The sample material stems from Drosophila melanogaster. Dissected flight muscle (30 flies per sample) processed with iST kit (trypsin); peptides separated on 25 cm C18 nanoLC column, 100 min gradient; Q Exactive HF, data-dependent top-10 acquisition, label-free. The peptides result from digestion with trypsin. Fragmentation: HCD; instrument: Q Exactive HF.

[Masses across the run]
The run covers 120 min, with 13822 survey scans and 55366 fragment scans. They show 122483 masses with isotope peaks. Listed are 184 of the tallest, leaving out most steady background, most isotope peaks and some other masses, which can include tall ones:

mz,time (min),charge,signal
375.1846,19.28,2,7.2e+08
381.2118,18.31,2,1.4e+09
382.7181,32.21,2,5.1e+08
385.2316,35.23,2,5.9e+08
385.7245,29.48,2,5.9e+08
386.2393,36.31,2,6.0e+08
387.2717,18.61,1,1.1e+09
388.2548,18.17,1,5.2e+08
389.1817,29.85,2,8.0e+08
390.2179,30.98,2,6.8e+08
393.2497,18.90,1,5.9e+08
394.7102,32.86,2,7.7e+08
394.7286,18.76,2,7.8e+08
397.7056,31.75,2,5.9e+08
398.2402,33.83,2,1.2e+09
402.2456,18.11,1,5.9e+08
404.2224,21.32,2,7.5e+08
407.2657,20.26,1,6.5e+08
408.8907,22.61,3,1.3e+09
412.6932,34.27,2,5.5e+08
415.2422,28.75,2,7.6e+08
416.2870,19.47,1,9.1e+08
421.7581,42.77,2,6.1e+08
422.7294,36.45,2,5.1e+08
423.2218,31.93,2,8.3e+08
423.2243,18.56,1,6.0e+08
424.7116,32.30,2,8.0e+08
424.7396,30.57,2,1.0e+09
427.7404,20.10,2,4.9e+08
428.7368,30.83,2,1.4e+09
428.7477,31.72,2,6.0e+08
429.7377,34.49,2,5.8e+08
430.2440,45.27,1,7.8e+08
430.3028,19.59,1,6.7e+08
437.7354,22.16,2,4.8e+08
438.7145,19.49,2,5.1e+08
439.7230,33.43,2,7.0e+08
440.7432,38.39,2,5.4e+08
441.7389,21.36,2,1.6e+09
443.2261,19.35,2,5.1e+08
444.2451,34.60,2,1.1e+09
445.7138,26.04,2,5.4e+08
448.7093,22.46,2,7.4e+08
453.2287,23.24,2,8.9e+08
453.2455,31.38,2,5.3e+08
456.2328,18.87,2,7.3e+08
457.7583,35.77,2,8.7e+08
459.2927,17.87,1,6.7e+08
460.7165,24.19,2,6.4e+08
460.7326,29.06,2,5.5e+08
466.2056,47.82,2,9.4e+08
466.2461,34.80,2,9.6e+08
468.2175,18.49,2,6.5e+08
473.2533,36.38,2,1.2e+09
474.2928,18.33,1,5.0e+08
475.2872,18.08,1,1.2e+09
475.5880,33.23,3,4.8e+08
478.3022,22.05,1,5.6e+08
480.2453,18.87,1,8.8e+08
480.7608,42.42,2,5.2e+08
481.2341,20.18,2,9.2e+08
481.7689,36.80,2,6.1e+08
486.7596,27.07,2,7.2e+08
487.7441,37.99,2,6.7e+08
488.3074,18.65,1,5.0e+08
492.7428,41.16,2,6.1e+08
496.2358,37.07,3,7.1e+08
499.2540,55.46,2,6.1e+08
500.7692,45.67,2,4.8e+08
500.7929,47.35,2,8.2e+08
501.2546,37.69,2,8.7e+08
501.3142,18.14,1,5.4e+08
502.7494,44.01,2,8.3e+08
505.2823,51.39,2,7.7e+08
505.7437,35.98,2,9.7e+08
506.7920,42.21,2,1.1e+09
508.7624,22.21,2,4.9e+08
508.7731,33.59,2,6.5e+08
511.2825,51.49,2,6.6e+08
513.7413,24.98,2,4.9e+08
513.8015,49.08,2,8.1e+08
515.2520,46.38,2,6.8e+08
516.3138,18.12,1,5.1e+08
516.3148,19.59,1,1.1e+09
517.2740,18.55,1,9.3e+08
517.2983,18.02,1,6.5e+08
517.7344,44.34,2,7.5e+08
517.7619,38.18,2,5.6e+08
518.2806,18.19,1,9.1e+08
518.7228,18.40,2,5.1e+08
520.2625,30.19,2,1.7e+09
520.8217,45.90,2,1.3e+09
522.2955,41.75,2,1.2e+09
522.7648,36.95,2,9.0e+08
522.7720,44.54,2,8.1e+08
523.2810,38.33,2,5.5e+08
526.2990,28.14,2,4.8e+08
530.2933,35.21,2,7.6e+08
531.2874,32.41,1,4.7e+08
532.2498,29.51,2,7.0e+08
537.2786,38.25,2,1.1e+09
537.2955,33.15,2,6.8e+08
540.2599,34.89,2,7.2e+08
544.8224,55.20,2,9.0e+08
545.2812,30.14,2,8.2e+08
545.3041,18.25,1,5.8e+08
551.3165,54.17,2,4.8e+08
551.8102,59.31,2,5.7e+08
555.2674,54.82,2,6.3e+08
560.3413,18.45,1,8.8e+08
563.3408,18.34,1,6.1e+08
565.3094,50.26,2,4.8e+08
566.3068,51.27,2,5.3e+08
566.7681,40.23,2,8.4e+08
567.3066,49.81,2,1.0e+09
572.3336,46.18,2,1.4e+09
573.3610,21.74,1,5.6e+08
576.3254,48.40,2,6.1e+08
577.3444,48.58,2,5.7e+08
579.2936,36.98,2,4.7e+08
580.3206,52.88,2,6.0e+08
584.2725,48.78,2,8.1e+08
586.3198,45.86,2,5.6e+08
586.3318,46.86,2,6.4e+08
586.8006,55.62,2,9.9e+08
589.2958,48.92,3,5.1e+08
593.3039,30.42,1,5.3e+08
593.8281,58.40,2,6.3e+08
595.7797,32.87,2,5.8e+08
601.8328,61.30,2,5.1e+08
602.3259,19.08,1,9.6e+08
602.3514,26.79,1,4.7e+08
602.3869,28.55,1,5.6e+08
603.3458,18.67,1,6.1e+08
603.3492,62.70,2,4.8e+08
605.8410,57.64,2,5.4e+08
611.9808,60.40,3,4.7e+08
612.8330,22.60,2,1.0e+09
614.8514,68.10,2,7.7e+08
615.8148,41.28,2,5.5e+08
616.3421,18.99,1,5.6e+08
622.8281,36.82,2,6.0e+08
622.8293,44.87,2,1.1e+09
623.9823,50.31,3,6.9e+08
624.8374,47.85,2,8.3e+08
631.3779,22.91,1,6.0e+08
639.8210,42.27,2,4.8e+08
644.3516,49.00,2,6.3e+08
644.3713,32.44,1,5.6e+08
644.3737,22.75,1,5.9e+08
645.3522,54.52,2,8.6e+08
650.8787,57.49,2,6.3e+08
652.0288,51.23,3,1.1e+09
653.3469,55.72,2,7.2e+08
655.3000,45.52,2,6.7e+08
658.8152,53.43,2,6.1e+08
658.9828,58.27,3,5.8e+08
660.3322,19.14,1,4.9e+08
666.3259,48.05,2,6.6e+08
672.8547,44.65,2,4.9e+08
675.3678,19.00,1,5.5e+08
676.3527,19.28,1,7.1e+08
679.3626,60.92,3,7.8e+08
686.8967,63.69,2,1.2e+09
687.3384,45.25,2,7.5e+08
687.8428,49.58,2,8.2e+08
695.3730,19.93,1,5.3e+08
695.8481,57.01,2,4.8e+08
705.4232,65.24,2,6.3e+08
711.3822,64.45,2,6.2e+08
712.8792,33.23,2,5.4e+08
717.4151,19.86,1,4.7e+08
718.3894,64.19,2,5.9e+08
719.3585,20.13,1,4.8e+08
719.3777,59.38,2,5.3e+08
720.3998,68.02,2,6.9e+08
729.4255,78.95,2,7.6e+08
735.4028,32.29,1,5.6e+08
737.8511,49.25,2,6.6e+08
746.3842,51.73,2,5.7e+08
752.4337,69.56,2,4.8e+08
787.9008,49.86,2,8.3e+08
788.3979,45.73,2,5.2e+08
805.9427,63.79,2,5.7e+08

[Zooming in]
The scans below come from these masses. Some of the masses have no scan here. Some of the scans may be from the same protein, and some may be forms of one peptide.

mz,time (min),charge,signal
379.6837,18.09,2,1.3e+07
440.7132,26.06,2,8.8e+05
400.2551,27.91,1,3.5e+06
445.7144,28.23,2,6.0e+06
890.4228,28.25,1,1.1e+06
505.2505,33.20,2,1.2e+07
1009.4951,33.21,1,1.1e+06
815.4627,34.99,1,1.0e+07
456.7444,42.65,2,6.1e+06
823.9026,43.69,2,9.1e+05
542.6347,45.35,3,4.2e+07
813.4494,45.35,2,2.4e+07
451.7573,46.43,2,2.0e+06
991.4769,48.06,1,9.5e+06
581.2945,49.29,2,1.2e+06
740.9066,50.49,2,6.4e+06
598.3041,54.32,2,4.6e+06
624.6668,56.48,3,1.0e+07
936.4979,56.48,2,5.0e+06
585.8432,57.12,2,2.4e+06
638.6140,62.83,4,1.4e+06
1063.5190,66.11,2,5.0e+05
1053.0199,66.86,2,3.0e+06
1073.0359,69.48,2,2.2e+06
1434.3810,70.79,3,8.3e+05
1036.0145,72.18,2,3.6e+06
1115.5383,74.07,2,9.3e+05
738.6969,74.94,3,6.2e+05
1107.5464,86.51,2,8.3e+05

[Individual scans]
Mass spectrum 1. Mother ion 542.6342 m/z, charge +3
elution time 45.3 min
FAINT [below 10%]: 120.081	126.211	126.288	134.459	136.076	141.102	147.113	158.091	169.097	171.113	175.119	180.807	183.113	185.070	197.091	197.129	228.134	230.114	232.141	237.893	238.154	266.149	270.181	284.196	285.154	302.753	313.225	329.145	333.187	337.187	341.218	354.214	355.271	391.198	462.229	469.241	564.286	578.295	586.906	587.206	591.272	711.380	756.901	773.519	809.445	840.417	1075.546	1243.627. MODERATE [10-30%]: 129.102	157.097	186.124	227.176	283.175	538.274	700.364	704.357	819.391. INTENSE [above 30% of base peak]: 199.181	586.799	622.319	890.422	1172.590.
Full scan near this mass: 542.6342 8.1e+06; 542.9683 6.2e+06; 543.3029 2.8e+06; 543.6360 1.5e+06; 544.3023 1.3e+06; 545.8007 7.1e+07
Assignment: ILGVAPK(cam)ADLEETGR (highly likely, 90%)
From: ATP synthase subunit alpha, mitochondrial (blw, P35381)
What each peak is:
* 175.119 = y1
* 232.141 = y2
* 333.187 = y3
* 462.229 = y4
* 591.272 = y5
* 704.357 = y6
* 819.391 = y7
* 890.422 = y8
* 1075.546 = y9
* 538.274 = y9++
* 1172.590 = y10
* 586.799 = y10++
* 1243.627 = y11
* 622.319 = y11++
* 700.364 = y13++
* 756.901 = y14++
* 227.176 = b2
* 284.196 = b3
* 158.091 = y1-NH3
* 578.295 = y10-NH3++
* 199.181 = a2
* 129.102 = int. GV-CO
* 141.102 = int. AP-CO
* 157.097 = int. GV
* 169.097 = int. AP
* 171.113 = int. LG
* 228.134 = int. GVA
* 270.181 = int. LGV
* 283.175 = int. PK(cam)
* 341.218 = int. LGVA
* 354.214 = int. APK(cam)
* 469.241 = int. PK(cam)AD

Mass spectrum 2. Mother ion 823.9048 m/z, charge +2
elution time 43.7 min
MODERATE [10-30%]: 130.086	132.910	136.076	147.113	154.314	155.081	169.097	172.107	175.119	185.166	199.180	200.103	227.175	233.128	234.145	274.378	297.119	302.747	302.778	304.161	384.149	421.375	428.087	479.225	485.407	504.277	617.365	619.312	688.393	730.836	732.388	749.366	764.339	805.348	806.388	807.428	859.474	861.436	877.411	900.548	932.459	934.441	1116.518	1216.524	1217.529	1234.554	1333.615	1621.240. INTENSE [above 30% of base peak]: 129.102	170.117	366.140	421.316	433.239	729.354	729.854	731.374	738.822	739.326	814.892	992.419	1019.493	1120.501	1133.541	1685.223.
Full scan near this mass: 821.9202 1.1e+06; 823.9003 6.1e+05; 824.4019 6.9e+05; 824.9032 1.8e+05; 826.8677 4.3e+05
Assignment: QANSINSAEDLAAQSK (almost certain, 99%)
From: Clumsy, isoform B (clumsy, Q0E8N6)
What each peak is:
* 147.113 = y1
* 234.145 = y2
* 433.239 = y4
* 504.277 = y5
* 617.365 = y6
* 732.388 = y7
* 861.436 = y8
* 932.459 = y9
* 1019.493 = y10
* 1133.541 = y11
* 200.103 = b2
* 129.102 = y1-H2O
* 130.086 = y1-NH3
* 1116.518 = y11-NH3
* 297.119 = b3-NH3
* 384.149 = b4-NH3
* 172.107 = a2
* 814.892 = prec-H2O++

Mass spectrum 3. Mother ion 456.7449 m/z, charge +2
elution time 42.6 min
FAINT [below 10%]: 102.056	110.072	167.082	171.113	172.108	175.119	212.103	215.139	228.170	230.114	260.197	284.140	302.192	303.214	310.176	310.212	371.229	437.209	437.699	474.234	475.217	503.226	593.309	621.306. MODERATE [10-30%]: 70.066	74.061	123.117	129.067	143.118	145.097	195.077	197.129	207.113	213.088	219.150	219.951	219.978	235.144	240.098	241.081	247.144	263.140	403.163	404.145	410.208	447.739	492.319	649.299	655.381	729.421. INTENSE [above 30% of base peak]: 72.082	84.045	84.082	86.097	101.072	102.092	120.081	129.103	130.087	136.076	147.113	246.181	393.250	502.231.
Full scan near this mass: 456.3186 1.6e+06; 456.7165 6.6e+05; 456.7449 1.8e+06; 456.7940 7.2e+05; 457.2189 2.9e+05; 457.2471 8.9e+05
Assignment: QEYVFVK (almost certain, 99%)
From: GH25158p (Dmel\CG5399, Q9VF46)
What each peak is:
* 147.113 = y1
* 246.181 = y2
* 393.250 = y3
* 492.319 = y4
* 655.381 = y5
* 129.103 = y1-H2O
* 130.087 = y1-NH3
* 228.170 = y2-H2O
* 240.098 = b2-H2O
* 241.081 = b2-NH3
* 403.163 = b3-H2O
* 404.145 = b3-NH3
* 502.231 = b4-H2O
* 649.299 = b5-H2O
* 101.072 = a1
* 230.114 = a2
* 447.739 = prec-H2O++
* 219.150 = int. VF-CO
* 235.144 = int. YV-CO
* 247.144 = int. VF
* 263.140 = int. YV
* 410.208 = int. YVF
* 72.082 = immonium V
* 84.045 = immonium E-H2O
* 84.082 = immonium K-NH3
* 102.056 = immonium E
* 120.081 = immonium F
* 136.076 = immonium Y

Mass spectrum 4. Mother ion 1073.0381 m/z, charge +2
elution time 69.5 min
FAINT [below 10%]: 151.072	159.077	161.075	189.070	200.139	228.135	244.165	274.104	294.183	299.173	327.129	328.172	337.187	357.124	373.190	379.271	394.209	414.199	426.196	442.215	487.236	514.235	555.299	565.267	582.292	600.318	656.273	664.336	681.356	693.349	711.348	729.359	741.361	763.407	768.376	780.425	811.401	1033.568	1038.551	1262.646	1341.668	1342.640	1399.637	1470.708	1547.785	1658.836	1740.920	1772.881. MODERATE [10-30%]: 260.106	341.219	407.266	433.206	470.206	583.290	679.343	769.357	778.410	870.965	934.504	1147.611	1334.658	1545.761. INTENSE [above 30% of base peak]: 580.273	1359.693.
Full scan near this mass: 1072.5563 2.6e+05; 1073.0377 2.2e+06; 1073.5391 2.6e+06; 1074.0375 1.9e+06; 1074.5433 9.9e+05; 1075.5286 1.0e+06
Assignment: GMALNLE(cam)PDNVGVVVFGNDK (more likely than not, 75%)
From: ATP synthase subunit alpha, mitochondrial (blw, P35381), if the peptide is right
What each peak is:
* 433.206 = y4
* 580.273 = y5
* 679.343 = y6
* 778.410 = y7
* 934.504 = y9
* 1033.568 = y10
* 1147.611 = y11
* 1262.646 = y12
* 1359.693 = y13
* 1545.761 = y14
* 1658.836 = y15
* 1772.881 = y16
* 189.070 = b2
* 260.106 = b3
* 373.190 = b4
* 487.236 = b5
* 600.318 = b6
* 1341.668 = y13-H2O
* 470.206 = b5-NH3
* 583.290 = b6-NH3
* 768.376 = b7-H2O
* 769.357 = b7-NH3
* 1547.785 = b15-H2O
* 161.075 = a2
* 200.139 = int. LN-CO
* 228.135 = int. LN
* 299.173 = int. ALN
* 327.129 = int. PDN
* 341.219 = int. LNL
* 414.199 = int. NLE(cam)
* 426.196 = int. PDNV
* 582.292 = int. PDNVGV

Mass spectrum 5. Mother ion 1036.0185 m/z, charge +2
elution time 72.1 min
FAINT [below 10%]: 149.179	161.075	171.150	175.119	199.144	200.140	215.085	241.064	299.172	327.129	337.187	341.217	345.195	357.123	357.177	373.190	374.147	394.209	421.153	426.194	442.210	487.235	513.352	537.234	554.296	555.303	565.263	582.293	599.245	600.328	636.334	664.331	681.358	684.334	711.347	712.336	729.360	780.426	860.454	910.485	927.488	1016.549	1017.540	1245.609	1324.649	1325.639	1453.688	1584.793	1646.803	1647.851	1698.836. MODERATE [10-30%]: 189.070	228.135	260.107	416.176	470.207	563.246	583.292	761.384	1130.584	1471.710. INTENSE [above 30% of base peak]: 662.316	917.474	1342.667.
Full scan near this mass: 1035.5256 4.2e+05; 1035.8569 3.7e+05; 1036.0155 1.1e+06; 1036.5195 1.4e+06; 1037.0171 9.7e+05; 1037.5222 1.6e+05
Assignment: GMALNLEPDNVGVVVFGN(-nh3)DK (more likely than not, 70%)
From: ATP synthase subunit alpha, mitochondrial (blw, P35381), if the peptide is right
What each peak is:
* 416.176 = y4
* 563.246 = y5
* 662.316 = y6
* 761.384 = y7
* 860.454 = y8
* 917.474 = y9
* 1016.549 = y10
* 1130.584 = y11
* 1245.609 = y12
* 1342.667 = y13
* 1471.710 = y14
* 1584.793 = y15
* 1698.836 = y16
* 189.070 = b2
* 260.107 = b3
* 373.190 = b4
* 487.235 = b5
* 729.360 = b7
* 1324.649 = y13-H2O
* 1325.639 = y13-NH3
* 1453.688 = y14-H2O
* 470.207 = b5-NH3
* 583.292 = b6-NH3
* 711.347 = b7-H2O
* 712.336 = b7-NH3
* 161.075 = a2
* 345.195 = a4
* 171.150 = int. VV-CO
* 199.144 = int. VV
* 200.140 = int. LN-CO
* 228.135 = int. LN
* 299.172 = int. ALN
* 327.129 = int. PDN
* 341.217 = int. LNL
* 357.177 = int. NLE
* 582.293 = int. PDNVGV

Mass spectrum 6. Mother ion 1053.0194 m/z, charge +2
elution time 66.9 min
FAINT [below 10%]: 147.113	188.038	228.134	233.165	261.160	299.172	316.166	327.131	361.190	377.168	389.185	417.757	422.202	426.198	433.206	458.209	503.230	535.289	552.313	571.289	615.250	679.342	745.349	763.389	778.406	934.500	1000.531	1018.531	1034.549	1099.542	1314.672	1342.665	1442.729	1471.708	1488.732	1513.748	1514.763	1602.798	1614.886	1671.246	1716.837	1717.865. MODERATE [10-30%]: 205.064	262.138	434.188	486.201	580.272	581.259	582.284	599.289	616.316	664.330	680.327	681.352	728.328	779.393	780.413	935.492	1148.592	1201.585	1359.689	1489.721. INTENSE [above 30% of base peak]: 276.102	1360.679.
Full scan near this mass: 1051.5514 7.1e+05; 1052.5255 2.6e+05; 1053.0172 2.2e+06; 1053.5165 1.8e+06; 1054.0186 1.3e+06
Assignment: GM(ox)ALNLEPDNVGVVVFGN(deam)DK (almost certain, 99%)
From: ATP synthase subunit alpha, mitochondrial (blw, P35381)
What each peak is:
* 147.113 = y1
* 262.138 = y2
* 377.168 = y3
* 434.188 = y4
* 581.259 = y5
* 680.327 = y6
* 779.393 = y7
* 935.492 = y9
* 1034.549 = y10
* 1148.592 = y11
* 1360.679 = y13
* 1489.721 = y14
* 1602.798 = y15
* 1716.837 = y16
* 205.064 = b2
* 276.102 = b3
* 389.185 = b4
* 503.230 = b5
* 616.316 = b6
* 745.349 = b7
* 1342.665 = y13-H2O
* 1471.708 = y14-H2O
* 486.201 = b5-NH3
* 552.313 = b6-CH4SO
* 599.289 = b6-NH3
* 728.328 = b7-NH3
* 778.406 = b8-CH4SO
* 361.190 = a4
* 228.134 = int. LN
* 299.172 = int. ALN
* 327.131 = int. PDN
* 426.198 = int. PDNV

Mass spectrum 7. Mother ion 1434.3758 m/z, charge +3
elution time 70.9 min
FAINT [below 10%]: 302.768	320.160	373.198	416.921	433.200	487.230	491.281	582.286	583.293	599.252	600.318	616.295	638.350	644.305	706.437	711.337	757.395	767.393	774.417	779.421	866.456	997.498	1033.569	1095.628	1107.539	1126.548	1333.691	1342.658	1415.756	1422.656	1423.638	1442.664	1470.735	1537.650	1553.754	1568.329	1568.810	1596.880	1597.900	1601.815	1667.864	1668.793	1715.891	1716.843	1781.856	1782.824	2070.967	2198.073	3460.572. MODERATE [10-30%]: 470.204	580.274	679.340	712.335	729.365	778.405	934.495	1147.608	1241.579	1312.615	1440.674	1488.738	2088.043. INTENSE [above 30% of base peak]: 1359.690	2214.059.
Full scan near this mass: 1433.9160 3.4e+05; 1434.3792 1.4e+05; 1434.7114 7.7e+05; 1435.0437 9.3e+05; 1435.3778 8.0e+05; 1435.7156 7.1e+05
Assignment: VYGLNNIQADEM(ox)VEFSSGLKGMALNLEPDNVGVVVFGNDK as its M+2 isotope (more likely than not, 80%) / VYGLNNIQADEM(ox)VEFSSGLKGMALN(deam)LEPDNVGVVVFGNDK as its M+1 isotope (less likely, 5%) / VYGLNNIQADEMVEFSSGLKGM(ox)ALNLEPDNVGVVVFGNDK as its M+2 isotope (less likely, 5%)
From: ATP synthase subunit alpha, mitochondrial (blw, P35381)
What each peak is (best match):
* 433.200 = y4
* 580.274 = y5
* 679.340 = y6
* 778.405 = y7
* 934.495 = y9
* 1033.569 = y10
* 1147.608 = y11
* 1359.690 = y13
* 1488.738 = y14
* 1601.815 = y15
* 2088.043 = y20
* 320.160 = b3
* 774.417 = b7
* 1470.735 = b27++
* 1342.658 = y13-NH3
* 644.305 = b6-NH3
* 757.395 = b7-NH3
* 1126.548 = b21-NH3++
* 582.286 = int. PDNVGV
* 583.293 = int. PDNVGV 13C

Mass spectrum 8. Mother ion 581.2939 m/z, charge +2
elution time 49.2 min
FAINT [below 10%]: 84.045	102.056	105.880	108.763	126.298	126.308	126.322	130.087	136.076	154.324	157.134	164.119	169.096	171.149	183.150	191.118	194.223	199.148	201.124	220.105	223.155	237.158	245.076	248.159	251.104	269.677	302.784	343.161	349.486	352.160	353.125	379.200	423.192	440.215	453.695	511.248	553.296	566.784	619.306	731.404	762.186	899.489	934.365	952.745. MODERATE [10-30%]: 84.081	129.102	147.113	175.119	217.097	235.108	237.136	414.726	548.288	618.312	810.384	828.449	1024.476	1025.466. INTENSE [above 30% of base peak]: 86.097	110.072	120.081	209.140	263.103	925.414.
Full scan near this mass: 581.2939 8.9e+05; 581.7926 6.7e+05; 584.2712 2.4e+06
Assignment: FDAPINDIEK (almost certain, 99%)
From: Small ribosomal subunit protein uS8B (RpS15Ab, Q7KR04)
What each peak is:
* 147.113 = y1
* 618.312 = y5
* 731.404 = y6
* 828.449 = y7
* 414.726 = y7++
* 899.489 = y8
* 263.103 = b2
* 129.102 = y1-H2O
* 130.087 = y1-NH3
* 235.108 = a2
* 343.161 = int. IND
* 440.215 = int. PIND
* 553.296 = int. PINDI
* 84.045 = immonium E-H2O
* 84.081 = immonium K-NH3
* 86.097 = immonium L/I
* 102.056 = immonium E
* 120.081 = immonium F

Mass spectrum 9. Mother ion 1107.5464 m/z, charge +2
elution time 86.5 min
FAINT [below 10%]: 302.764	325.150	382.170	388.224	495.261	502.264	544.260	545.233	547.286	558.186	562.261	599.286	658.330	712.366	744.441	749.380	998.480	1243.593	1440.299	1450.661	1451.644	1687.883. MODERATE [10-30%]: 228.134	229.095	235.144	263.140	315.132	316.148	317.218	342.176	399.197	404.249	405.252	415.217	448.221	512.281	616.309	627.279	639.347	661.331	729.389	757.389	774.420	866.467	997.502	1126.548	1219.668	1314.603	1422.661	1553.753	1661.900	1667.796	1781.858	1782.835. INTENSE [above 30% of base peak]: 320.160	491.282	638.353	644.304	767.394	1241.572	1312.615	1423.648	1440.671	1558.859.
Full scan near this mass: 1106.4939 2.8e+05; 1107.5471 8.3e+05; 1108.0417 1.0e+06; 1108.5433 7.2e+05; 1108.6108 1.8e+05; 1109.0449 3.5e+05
Assignment: VYGLNNIQADEMVEFSSGLK (almost certain, 99%)
From: ATP synthase subunit alpha, mitochondrial (blw, P35381)
What each peak is:
* 317.218 = y3
* 404.249 = y4
* 491.282 = y5
* 638.353 = y6
* 767.394 = y7
* 866.467 = y8
* 997.502 = y9
* 1126.548 = y10
* 1241.572 = y11
* 1312.615 = y12
* 1440.671 = y13
* 1553.753 = y14
* 1667.796 = y15
* 1781.858 = y16
* 263.140 = b2
* 320.160 = b3
* 547.286 = b5
* 661.331 = b6
* 774.420 = b7
* 749.380 = y7-H2O
* 1422.661 = y13-H2O
* 1423.648 = y13-NH3
* 644.304 = b6-NH3
* 757.389 = b7-NH3
* 235.144 = a2
* 228.134 = int. LN
* 229.095 = int. NN
* 315.132 = int. QAD
* 342.176 = int. LNN
* 399.197 = int. GLNN
* 448.221 = int. YGLN

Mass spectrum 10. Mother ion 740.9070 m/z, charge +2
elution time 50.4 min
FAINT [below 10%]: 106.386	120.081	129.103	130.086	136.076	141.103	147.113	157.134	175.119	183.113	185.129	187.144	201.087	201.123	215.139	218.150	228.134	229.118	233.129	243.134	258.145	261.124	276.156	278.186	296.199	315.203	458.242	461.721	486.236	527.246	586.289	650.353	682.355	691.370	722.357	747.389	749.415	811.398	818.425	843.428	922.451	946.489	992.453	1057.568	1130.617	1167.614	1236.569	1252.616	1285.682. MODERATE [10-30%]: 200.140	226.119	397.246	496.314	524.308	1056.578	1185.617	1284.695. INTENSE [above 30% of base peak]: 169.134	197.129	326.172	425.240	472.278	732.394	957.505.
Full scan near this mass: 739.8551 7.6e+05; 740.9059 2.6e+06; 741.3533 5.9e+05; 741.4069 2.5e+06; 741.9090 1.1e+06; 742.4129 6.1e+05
Assignment: VPVEVPQPYPVEK (almost certain, 99%)
From: RH04334p (Vajk2, Q8SZM2)
What each peak is:
* 147.113 = y1
* 276.156 = y2
* 472.278 = y4
* 732.394 = y6
* 957.505 = y8
* 1056.578 = y9
* 1185.617 = y10
* 1284.695 = y11
* 691.370 = y12++
* 197.129 = b2
* 296.199 = b3
* 425.240 = b4
* 524.308 = b5
* 749.415 = b7
* 129.103 = y1-H2O
* 130.086 = y1-NH3
* 258.145 = y2-H2O
* 843.428 = y7-NH3
* 1167.614 = y10-H2O
* 278.186 = b3-H2O
* 169.134 = a2
* 397.246 = a4
* 496.314 = a5
* 201.123 = int. VE-CO
* 226.119 = int. PQ
* 229.118 = int. VE
* 233.129 = int. PY-CO
* 261.124 = int. PY
* 326.172 = int. PVE
* 486.236 = int. PQPY
* 586.289 = int. PYPVE
* 650.353 = int. PVEVPQ
* 682.355 = int. PQPYPV
* 136.076 = immonium Y

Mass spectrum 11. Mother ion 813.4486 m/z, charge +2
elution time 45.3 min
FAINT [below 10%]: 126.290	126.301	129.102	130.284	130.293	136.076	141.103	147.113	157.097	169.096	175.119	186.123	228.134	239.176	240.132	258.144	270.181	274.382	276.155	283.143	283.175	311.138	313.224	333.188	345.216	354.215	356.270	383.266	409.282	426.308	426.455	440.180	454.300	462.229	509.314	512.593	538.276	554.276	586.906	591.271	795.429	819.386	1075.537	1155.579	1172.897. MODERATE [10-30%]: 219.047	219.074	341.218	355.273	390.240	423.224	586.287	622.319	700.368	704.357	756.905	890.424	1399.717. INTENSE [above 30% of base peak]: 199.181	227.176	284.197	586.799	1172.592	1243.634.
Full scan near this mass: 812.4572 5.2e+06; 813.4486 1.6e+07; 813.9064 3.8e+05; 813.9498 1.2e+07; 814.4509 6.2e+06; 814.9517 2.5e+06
The same neutral mass as scan 1, in a different charge state and at about the same time. Recurring here: scan 1's y9, y9++, y10, y10++, y11, y11++, y13++ and y14++.
Assignment: ILGVAPK(cam)ADLEETGR (highly likely, 90%)
From: ATP synthase subunit alpha, mitochondrial (blw, P35381)
What each peak is:
* 175.119 = y1
* 333.188 = y3
* 462.229 = y4
* 591.271 = y5
* 704.357 = y6
* 819.386 = y7
* 890.424 = y8
* 1075.537 = y9
* 538.276 = y9++
* 1172.592 = y10
* 586.799 = y10++
* 1243.634 = y11
* 622.319 = y11++
* 1399.717 = y13
* 700.368 = y13++
* 756.905 = y14++
* 227.176 = b2
* 284.197 = b3
* 383.266 = b4
* 454.300 = b5
* 509.314 = b10-H2O++
* 199.181 = a2
* 355.273 = a4
* 426.308 = a5
* 129.102 = int. GV-CO
* 141.103 = int. AP-CO
* 157.097 = int. GV
* 169.096 = int. AP
* 228.134 = int. GVA
* 270.181 = int. LGV
* 283.175 = int. PK(cam)
* 341.218 = int. LGVA
* 354.215 = int. APK(cam)

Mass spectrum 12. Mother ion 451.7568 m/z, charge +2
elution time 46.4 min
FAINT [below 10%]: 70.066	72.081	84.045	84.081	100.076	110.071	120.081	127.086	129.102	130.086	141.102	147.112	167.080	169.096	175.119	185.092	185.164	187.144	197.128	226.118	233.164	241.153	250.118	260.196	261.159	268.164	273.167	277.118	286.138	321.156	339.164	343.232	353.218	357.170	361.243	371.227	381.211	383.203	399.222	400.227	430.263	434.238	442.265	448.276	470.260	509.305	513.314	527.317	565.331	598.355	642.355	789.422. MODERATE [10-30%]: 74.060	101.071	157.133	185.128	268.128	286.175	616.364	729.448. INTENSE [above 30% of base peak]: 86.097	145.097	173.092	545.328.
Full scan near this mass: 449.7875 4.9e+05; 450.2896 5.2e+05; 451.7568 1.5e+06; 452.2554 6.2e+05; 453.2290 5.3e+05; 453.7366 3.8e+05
Assignment: IFEIGPAR (almost certain, 98%)
From: Actin-related protein 1 (Arp1, P45889)
What each peak is:
* 175.119 = y1
* 400.227 = y4
* 513.314 = y5
* 642.355 = y6
* 789.422 = y7
* 261.159 = b2
* 383.203 = y4-NH3
* 233.164 = a2
* 70.066 = immonium P
* 84.045 = immonium E-H2O
* 86.097 = immonium L/I
* 120.081 = immonium F

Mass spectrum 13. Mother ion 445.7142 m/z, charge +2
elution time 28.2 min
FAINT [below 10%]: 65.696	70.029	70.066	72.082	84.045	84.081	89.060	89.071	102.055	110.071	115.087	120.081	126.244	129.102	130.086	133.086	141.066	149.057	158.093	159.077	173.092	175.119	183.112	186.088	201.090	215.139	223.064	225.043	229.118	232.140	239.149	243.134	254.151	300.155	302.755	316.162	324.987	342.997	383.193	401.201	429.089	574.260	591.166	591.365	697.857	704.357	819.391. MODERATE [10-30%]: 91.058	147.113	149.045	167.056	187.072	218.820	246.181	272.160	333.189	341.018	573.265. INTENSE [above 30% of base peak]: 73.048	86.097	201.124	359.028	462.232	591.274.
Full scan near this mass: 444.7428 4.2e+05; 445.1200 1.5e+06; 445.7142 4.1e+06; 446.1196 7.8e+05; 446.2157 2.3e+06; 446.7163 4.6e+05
Relative to scan 1, the neutral mass is about 735.47 Da lighter. The peaks in common include that scan's y1, y2, y3, y4, y5, y6 and y7.
Assignment: ADLEETGR (almost certain, 99%)
From: ATP synthase subunit alpha, mitochondrial (blw, P35381)
What each peak is:
* 175.119 = y1
* 232.140 = y2
* 333.189 = y3
* 462.232 = y4
* 591.274 = y5
* 704.357 = y6
* 819.391 = y7
* 187.072 = b2
* 300.155 = b3
* 158.093 = y1-NH3
* 316.162 = y3-NH3
* 573.265 = y5-H2O
* 159.077 = a2
* 272.160 = a3
* 201.124 = int. DL-CO
* 215.139 = int. LE-CO
* 229.118 = int. DL
* 243.134 = int. LE
* 84.045 = immonium E-H2O
* 86.097 = immonium L/I
* 102.055 = immonium E

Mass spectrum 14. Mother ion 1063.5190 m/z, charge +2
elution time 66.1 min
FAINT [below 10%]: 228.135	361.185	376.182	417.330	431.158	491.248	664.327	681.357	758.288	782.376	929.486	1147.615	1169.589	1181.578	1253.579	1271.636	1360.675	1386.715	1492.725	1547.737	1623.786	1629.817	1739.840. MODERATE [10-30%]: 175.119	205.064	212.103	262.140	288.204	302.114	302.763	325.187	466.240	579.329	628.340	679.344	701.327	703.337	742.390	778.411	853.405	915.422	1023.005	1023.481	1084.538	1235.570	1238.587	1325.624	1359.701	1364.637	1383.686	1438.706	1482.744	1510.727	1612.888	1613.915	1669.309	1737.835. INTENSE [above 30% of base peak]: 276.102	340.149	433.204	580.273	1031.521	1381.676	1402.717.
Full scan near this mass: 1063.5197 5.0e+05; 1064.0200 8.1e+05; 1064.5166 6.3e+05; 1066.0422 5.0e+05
Against scan 6, the neutral mass is about 21.00 Da heavier. Recurring here: that scan's b2, b3 and y2. Moved by the same mass: that scan's y13 to 1381.676, y14 to 1510.727, y15 to 1623.786, y16 to 1737.835.
Assignment: GM(ox)ALNLEPDNVGVVVFGNDK with a sodium ion in place of a proton (+21.982 Da) (unlocalised) (highly likely, 90%)
From: ATP synthase subunit alpha, mitochondrial (blw, P35381)
What each peak is:
* 262.140 = y2
* 376.182 = y3
* 433.204 = y4
* 580.273 = y5
* 679.344 = y6
* 778.411 = y7
* 1147.615 = y11
* 1381.676 = y13
* 1510.727 = y14
* 1623.786 = y15
* 1737.835 = y16
* 205.064 = b2
* 276.102 = b3
* 1364.637 = y13-NH3
* 1492.725 = y14-H2O
* 212.103 = b3-CH4SO
* 325.187 = b4-CH4SO
* 681.357 = b7-CH4SO
* 915.422 = b9-CH4SO
* 1383.686 = b14-CH4SO
* 1629.817 = b16-CH4SO
* 1031.521 = prec-CH4SO++

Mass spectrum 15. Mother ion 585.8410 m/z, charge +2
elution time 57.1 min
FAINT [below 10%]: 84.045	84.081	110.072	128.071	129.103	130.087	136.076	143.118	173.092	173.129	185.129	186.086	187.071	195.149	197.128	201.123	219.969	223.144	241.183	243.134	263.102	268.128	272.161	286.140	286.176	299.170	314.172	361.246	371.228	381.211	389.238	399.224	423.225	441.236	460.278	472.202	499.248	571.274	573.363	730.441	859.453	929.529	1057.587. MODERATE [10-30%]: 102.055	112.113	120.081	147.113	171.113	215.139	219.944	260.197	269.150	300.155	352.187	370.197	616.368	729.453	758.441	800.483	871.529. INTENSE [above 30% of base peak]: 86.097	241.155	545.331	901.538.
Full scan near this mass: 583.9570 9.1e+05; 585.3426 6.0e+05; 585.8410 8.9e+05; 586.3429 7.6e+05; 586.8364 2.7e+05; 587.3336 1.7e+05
Assignment: LGELGQLAELK (almost certain, 99%)
From: Clumsy, isoform B (clumsy, Q0E8N6)
What each peak is:
* 147.113 = y1
* 260.197 = y2
* 389.238 = y3
* 460.278 = y4
* 573.363 = y5
* 758.441 = y7
* 871.529 = y8
* 1057.587 = y10
* 171.113 = b2
* 300.155 = b3
* 129.103 = y1-H2O
* 130.087 = y1-NH3
* 371.228 = y3-H2O
* 143.118 = a2
* 272.161 = a3
* 299.170 = int. LGQ
* 314.172 = int. LAE
* 84.045 = immonium E-H2O
* 84.081 = immonium K-NH3
* 86.097 = immonium L/I
* 102.055 = immonium E

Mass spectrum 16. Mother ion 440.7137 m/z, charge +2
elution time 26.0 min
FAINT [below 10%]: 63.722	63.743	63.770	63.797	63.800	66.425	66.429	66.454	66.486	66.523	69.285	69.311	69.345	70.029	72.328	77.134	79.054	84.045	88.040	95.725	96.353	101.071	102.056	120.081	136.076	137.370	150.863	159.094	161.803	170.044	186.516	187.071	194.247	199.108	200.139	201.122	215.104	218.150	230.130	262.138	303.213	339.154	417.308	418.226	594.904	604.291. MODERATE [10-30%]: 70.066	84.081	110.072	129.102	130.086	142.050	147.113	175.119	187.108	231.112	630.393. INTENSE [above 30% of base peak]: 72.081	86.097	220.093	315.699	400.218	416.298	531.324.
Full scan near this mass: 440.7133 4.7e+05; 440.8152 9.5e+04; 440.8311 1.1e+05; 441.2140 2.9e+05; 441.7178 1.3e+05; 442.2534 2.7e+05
Assignment: SDM(ox)DLRK (about even, 55%)
From: Actin-related protein 1 (Arp1, P45889), if the peptide is right
What each peak is:
* 147.113 = y1
* 303.213 = y2
* 416.298 = y3
* 531.324 = y4
* 129.102 = y1-H2O
* 130.086 = y1-NH3
* 84.081 = immonium K-NH3
* 86.097 = immonium L/I
* 88.040 = immonium D

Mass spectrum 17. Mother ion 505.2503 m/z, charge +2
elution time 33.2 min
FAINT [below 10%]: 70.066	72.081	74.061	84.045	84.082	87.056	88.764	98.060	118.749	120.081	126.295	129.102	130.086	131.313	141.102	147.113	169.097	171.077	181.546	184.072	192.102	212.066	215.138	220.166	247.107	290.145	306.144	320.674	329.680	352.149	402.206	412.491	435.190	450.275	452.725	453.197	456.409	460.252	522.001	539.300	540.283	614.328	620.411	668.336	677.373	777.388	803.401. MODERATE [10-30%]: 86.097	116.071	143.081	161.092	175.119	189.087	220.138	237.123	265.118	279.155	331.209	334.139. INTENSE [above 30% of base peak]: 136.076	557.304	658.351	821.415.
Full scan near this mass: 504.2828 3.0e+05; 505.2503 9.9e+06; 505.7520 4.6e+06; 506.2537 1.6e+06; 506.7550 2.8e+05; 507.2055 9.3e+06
Assignment: STYTPEGVR (almost certain, 99%)
From: GH25158p (Dmel\CG5399, Q9VF46)
What each peak is:
* 175.119 = y1
* 331.209 = y3
* 460.252 = y4
* 557.304 = y5
* 279.155 = y5++
* 658.351 = y6
* 329.680 = y6++
* 821.415 = y7
* 189.087 = b2
* 352.149 = b3
* 453.197 = b4
* 540.283 = y5-NH3
* 320.674 = y6-H2O++
* 803.401 = y7-H2O
* 402.206 = y7-H2O++
* 452.725 = y8-H2O++
* 171.077 = b2-H2O
* 334.139 = b3-H2O
* 435.190 = b4-H2O
* 161.092 = a2
* 237.123 = int. TY-CO
* 247.107 = int. TY-H2O
* 265.118 = int. TY
* 70.066 = immonium P
* 72.081 = immonium V
* 74.061 = immonium T
* 84.045 = immonium E-H2O
* 136.076 = immonium Y

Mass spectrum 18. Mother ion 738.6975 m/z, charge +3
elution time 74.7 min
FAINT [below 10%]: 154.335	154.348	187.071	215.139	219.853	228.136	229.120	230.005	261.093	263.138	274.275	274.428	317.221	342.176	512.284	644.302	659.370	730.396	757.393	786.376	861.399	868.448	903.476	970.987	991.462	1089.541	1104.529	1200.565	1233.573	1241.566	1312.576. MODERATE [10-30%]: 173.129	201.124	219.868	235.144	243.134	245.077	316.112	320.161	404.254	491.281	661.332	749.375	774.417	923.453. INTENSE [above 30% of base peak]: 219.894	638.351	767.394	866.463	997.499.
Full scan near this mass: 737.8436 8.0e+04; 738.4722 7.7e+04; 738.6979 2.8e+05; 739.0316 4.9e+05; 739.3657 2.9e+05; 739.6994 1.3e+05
The same neutral mass as scan 9, in a different charge state, but 12 min earlier. Recurring here: that scan's y3, y4, y5, y6, y7, y8, y9 and y11.
Assignment: VYGLNNIQADEMVEFSSGLK (almost certain, 99%)
From: ATP synthase subunit alpha, mitochondrial (blw, P35381)
What each peak is:
* 317.221 = y3
* 404.254 = y4
* 491.281 = y5
* 638.351 = y6
* 767.394 = y7
* 866.463 = y8
* 997.499 = y9
* 1241.566 = y11
* 263.138 = b2
* 320.161 = b3
* 661.332 = b6
* 774.417 = b7
* 749.375 = y7-H2O
* 644.302 = b6-NH3
* 757.393 = b7-NH3
* 1200.565 = b11-NH3
* 235.144 = a2
* 187.071 = int. AD
* 201.124 = int. VE-CO
* 228.136 = int. LN
* 229.120 = int. VE
* 245.077 = int. DE
* 261.093 = int. EM
* 316.112 = int. ADE
* 342.176 = int. LNN

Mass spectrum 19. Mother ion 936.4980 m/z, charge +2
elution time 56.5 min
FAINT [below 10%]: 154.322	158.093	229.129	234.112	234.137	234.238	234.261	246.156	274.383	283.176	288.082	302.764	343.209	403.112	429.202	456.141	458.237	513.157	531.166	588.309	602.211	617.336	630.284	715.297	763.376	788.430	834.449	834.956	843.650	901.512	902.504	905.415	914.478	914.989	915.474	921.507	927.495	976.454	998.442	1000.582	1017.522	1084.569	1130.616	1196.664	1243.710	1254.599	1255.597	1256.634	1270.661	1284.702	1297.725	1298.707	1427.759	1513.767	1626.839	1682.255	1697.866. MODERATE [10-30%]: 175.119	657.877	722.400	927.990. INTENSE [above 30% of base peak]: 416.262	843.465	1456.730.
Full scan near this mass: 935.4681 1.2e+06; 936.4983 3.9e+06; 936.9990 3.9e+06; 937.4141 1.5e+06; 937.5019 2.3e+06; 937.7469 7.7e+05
Assignment: ADLEETGRVLSIGDGIAR (almost certain, 99%)
From: ATP synthase subunit alpha, mitochondrial (blw, P35381)
What each peak is:
* 175.119 = y1
* 246.156 = y2
* 416.262 = y4
* 588.309 = y6
* 788.430 = y8
* 901.512 = y9
* 1000.582 = y10
* 657.877 = y13++
* 722.400 = y14++
* 843.465 = y16++
* 429.202 = b4
* 1084.569 = b10
* 1456.730 = b14
* 1513.767 = b15
* 1626.839 = b16
* 1697.866 = b17
* 158.093 = y1-NH3
* 229.129 = y2-NH3
* 1196.664 = y12-NH3
* 1297.725 = y13-NH3
* 834.449 = y16-H2O++
* 834.956 = y16-NH3++
* 927.495 = prec-H2O++
* 927.990 = prec-NH3++

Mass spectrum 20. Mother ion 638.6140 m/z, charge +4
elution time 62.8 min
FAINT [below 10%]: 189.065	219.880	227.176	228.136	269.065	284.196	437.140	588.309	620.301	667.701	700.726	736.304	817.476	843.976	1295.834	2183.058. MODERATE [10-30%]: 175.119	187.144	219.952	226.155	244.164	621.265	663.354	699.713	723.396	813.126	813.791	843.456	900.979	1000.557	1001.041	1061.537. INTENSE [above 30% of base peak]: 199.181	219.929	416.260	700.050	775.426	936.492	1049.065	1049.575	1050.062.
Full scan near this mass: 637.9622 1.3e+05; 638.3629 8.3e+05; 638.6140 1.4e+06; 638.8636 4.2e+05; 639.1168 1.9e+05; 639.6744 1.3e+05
Assignment: ILGVAPKADLEETGRVLSIGDGIAR as its M+1 isotope (almost certain, 99%)
From: ATP synthase subunit alpha, mitochondrial (blw, P35381)
What each peak is:
* 175.119 = y1
* 416.260 = y4
* 588.309 = y6
* 843.456 = y16++
* 900.979 = y17++
* 936.492 = y18++
* 1000.557 = y19++
* 1049.065 = y20++
* 699.713 = y20+++
* 723.396 = y21+++
* 775.426 = y23+++
* 813.126 = y24+++
* 227.176 = b2
* 284.196 = b3
* 199.181 = a2
* 226.155 = int. PK
* 228.136 = int. GVA
* 700.050 = y20+++ 13C
* 1049.575 = y20++ 13C

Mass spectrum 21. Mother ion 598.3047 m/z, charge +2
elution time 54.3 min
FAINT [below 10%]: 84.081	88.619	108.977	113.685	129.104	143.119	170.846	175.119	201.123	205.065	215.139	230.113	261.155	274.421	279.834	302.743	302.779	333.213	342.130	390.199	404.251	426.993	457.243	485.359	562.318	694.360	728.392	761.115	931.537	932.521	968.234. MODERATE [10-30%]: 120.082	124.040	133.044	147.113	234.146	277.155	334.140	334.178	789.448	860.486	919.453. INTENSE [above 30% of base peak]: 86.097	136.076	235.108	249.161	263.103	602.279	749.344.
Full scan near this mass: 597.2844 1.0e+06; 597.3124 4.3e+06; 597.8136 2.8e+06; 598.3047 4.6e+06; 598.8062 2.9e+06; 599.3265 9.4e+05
Assignment: LYGIFPDENK (almost certain, 99%)
From: Gasp, isoform A (Gasp, Q9VNL0)
What each peak is:
* 147.113 = y1
* 261.155 = y2
* 390.199 = y3
* 602.279 = y5
* 749.344 = y6
* 919.453 = y8
* 277.155 = b2
* 334.178 = b3
* 129.104 = y1-H2O
* 249.161 = a2
* 342.130 = int. PDE
* 84.081 = immonium K-NH3
* 86.097 = immonium L/I
* 120.082 = immonium F
* 136.076 = immonium Y
Likely co-fragmented peptide: DFAAGGISAAVSK/2 at m/z 597.31, with y2 234.146, b2 263.103, y3 333.213, b3 334.140, y4 404.251, y6 562.318, y9 789.448, y10 860.486

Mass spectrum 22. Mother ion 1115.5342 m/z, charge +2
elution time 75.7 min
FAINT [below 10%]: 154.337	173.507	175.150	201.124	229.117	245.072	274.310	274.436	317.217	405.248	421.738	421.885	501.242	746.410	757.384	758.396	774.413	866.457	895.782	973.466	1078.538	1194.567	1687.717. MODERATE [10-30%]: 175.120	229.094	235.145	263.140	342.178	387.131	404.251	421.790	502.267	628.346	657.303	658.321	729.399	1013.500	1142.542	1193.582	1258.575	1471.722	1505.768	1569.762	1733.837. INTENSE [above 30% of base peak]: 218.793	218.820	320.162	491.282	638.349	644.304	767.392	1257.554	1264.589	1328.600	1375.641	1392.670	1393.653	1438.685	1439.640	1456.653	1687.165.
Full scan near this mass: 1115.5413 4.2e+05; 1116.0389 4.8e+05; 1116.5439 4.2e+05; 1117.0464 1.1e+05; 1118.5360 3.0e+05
Relative to scan 9, this peptide measures about 15.98 Da heavier. Recurring here: scan 9's b3, b7, y3, y4, y5, y6, y7 and y8. Moved by the same mass: scan 9's y9 to 1013.500, y10 to 1142.542, y11 to 1257.554, y12 to 1328.600, y13 to 1456.653.
Assignment: VYGLNNIQADEM(ox)VEFSSGLK (almost certain, 99%)
From: ATP synthase subunit alpha, mitochondrial (blw, P35381)
What each peak is:
* 317.217 = y3
* 404.251 = y4
* 491.282 = y5
* 638.349 = y6
* 767.392 = y7
* 866.457 = y8
* 1013.500 = y9
* 1142.542 = y10
* 1257.554 = y11
* 1328.600 = y12
* 1456.653 = y13
* 1569.762 = y14
* 263.140 = b2
* 320.162 = b3
* 774.413 = b7
* 1078.538 = y10-CH4SO
* 1392.670 = y13-CH4SO
* 1439.640 = y13-NH3
* 1733.837 = y16-CH4SO
* 644.304 = b6-NH3
* 757.384 = b7-NH3
* 235.145 = a2
* 201.124 = int. VE-CO
* 229.094 = int. NN
* 229.117 = int. VE
* 342.178 = int. LNN

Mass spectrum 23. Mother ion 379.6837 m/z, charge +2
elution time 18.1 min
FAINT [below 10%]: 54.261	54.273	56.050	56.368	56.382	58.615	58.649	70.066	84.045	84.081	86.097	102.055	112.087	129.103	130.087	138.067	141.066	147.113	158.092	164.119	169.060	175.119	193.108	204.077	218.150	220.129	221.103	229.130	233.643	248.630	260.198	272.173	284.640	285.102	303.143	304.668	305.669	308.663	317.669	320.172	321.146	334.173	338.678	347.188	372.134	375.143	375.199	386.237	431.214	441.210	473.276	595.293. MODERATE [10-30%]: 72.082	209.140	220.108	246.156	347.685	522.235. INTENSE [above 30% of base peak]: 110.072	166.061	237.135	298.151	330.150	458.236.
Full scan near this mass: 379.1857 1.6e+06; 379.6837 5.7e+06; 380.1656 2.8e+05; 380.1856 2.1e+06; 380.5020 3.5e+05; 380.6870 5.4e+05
Assignment: unidentified

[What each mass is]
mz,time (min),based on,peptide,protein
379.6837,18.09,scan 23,unknown,-
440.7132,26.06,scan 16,SDM(ox)DLRK (uncertain),"Arp1, if the peptide is right"
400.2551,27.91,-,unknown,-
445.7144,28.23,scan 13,ADLEETGR,blw
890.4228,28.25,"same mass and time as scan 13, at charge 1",ADLEETGR,blw
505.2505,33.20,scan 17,STYTPEGVR,GH25158p (Q9VF46)
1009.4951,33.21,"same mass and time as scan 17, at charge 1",STYTPEGVR,GH25158p (Q9VF46)
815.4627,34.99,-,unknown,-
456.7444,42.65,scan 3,QEYVFVK,GH25158p (Q9VF46)
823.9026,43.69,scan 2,QANSINSAEDLAAQSK,clumsy
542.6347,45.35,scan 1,ILGVAPK(cam)ADLEETGR,blw
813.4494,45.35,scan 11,ILGVAPK(cam)ADLEETGR,blw
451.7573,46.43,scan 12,IFEIGPAR,Arp1
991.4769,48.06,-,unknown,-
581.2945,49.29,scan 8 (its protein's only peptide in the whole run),FDAPINDIEK,RpS15Ab (rests on one peptide)
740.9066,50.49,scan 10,VPVEVPQPYPVEK,Vajk2
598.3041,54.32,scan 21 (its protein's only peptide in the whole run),LYGIFPDENK,Gasp (rests on one peptide)
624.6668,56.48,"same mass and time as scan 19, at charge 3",ADLEETGRVLSIGDGIAR,blw
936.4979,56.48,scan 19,ADLEETGRVLSIGDGIAR,blw
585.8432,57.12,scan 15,LGELGQLAELK,clumsy
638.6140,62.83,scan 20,ILGVAPKADLEETGRVLSIGDGIAR as its M+1 isotope,blw
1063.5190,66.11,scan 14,"GM(ox)ALNLEPDNVGVVVFGNDK plus a sodium ion in place of a proton (+21.982 Da), site not determined",blw
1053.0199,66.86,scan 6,GM(ox)ALNLEPDNVGVVVFGN(deam)DK,blw
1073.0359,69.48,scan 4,GMALNLE(cam)PDNVGVVVFGNDK (uncertain),"blw, if the peptide is right"
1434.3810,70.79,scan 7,VYGLNNIQADEM(ox)VEFSSGLKGMALNLEPDNVGVVVFGNDK as its M+2 isotope (modification uncertain),blw
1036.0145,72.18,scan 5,GMALNLEPDNVGVVVFGN(-nh3)DK (uncertain),"blw, if the peptide is right"
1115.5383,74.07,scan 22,VYGLNNIQADEM(ox)VEFSSGLK,blw
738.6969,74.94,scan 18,VYGLNNIQADEMVEFSSGLK,blw
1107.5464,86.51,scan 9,VYGLNNIQADEMVEFSSGLK,blw

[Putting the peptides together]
- Scans 1, 6, 7, 9, 11, 13, 14, 18, 19, 20 and 22: 7 peptides of ATP synthase subunit alpha, mitochondrial (blw, P35381). These scans cover residues 58-122 of its 552 residues. Scans 4 and 5 may belong here too.
- Scans 2 and 15: 2 peptides of Clumsy, isoform B (clumsy, Q0E8N6). These scans cover residues 649-664 and 772-782 of its 1002 residues.
- Scans 3 and 17: 2 peptides of GH25158p (Dmel\CG5399, Q9VF46). These scans cover residues 119-125 and 157-165 of its 218 residues.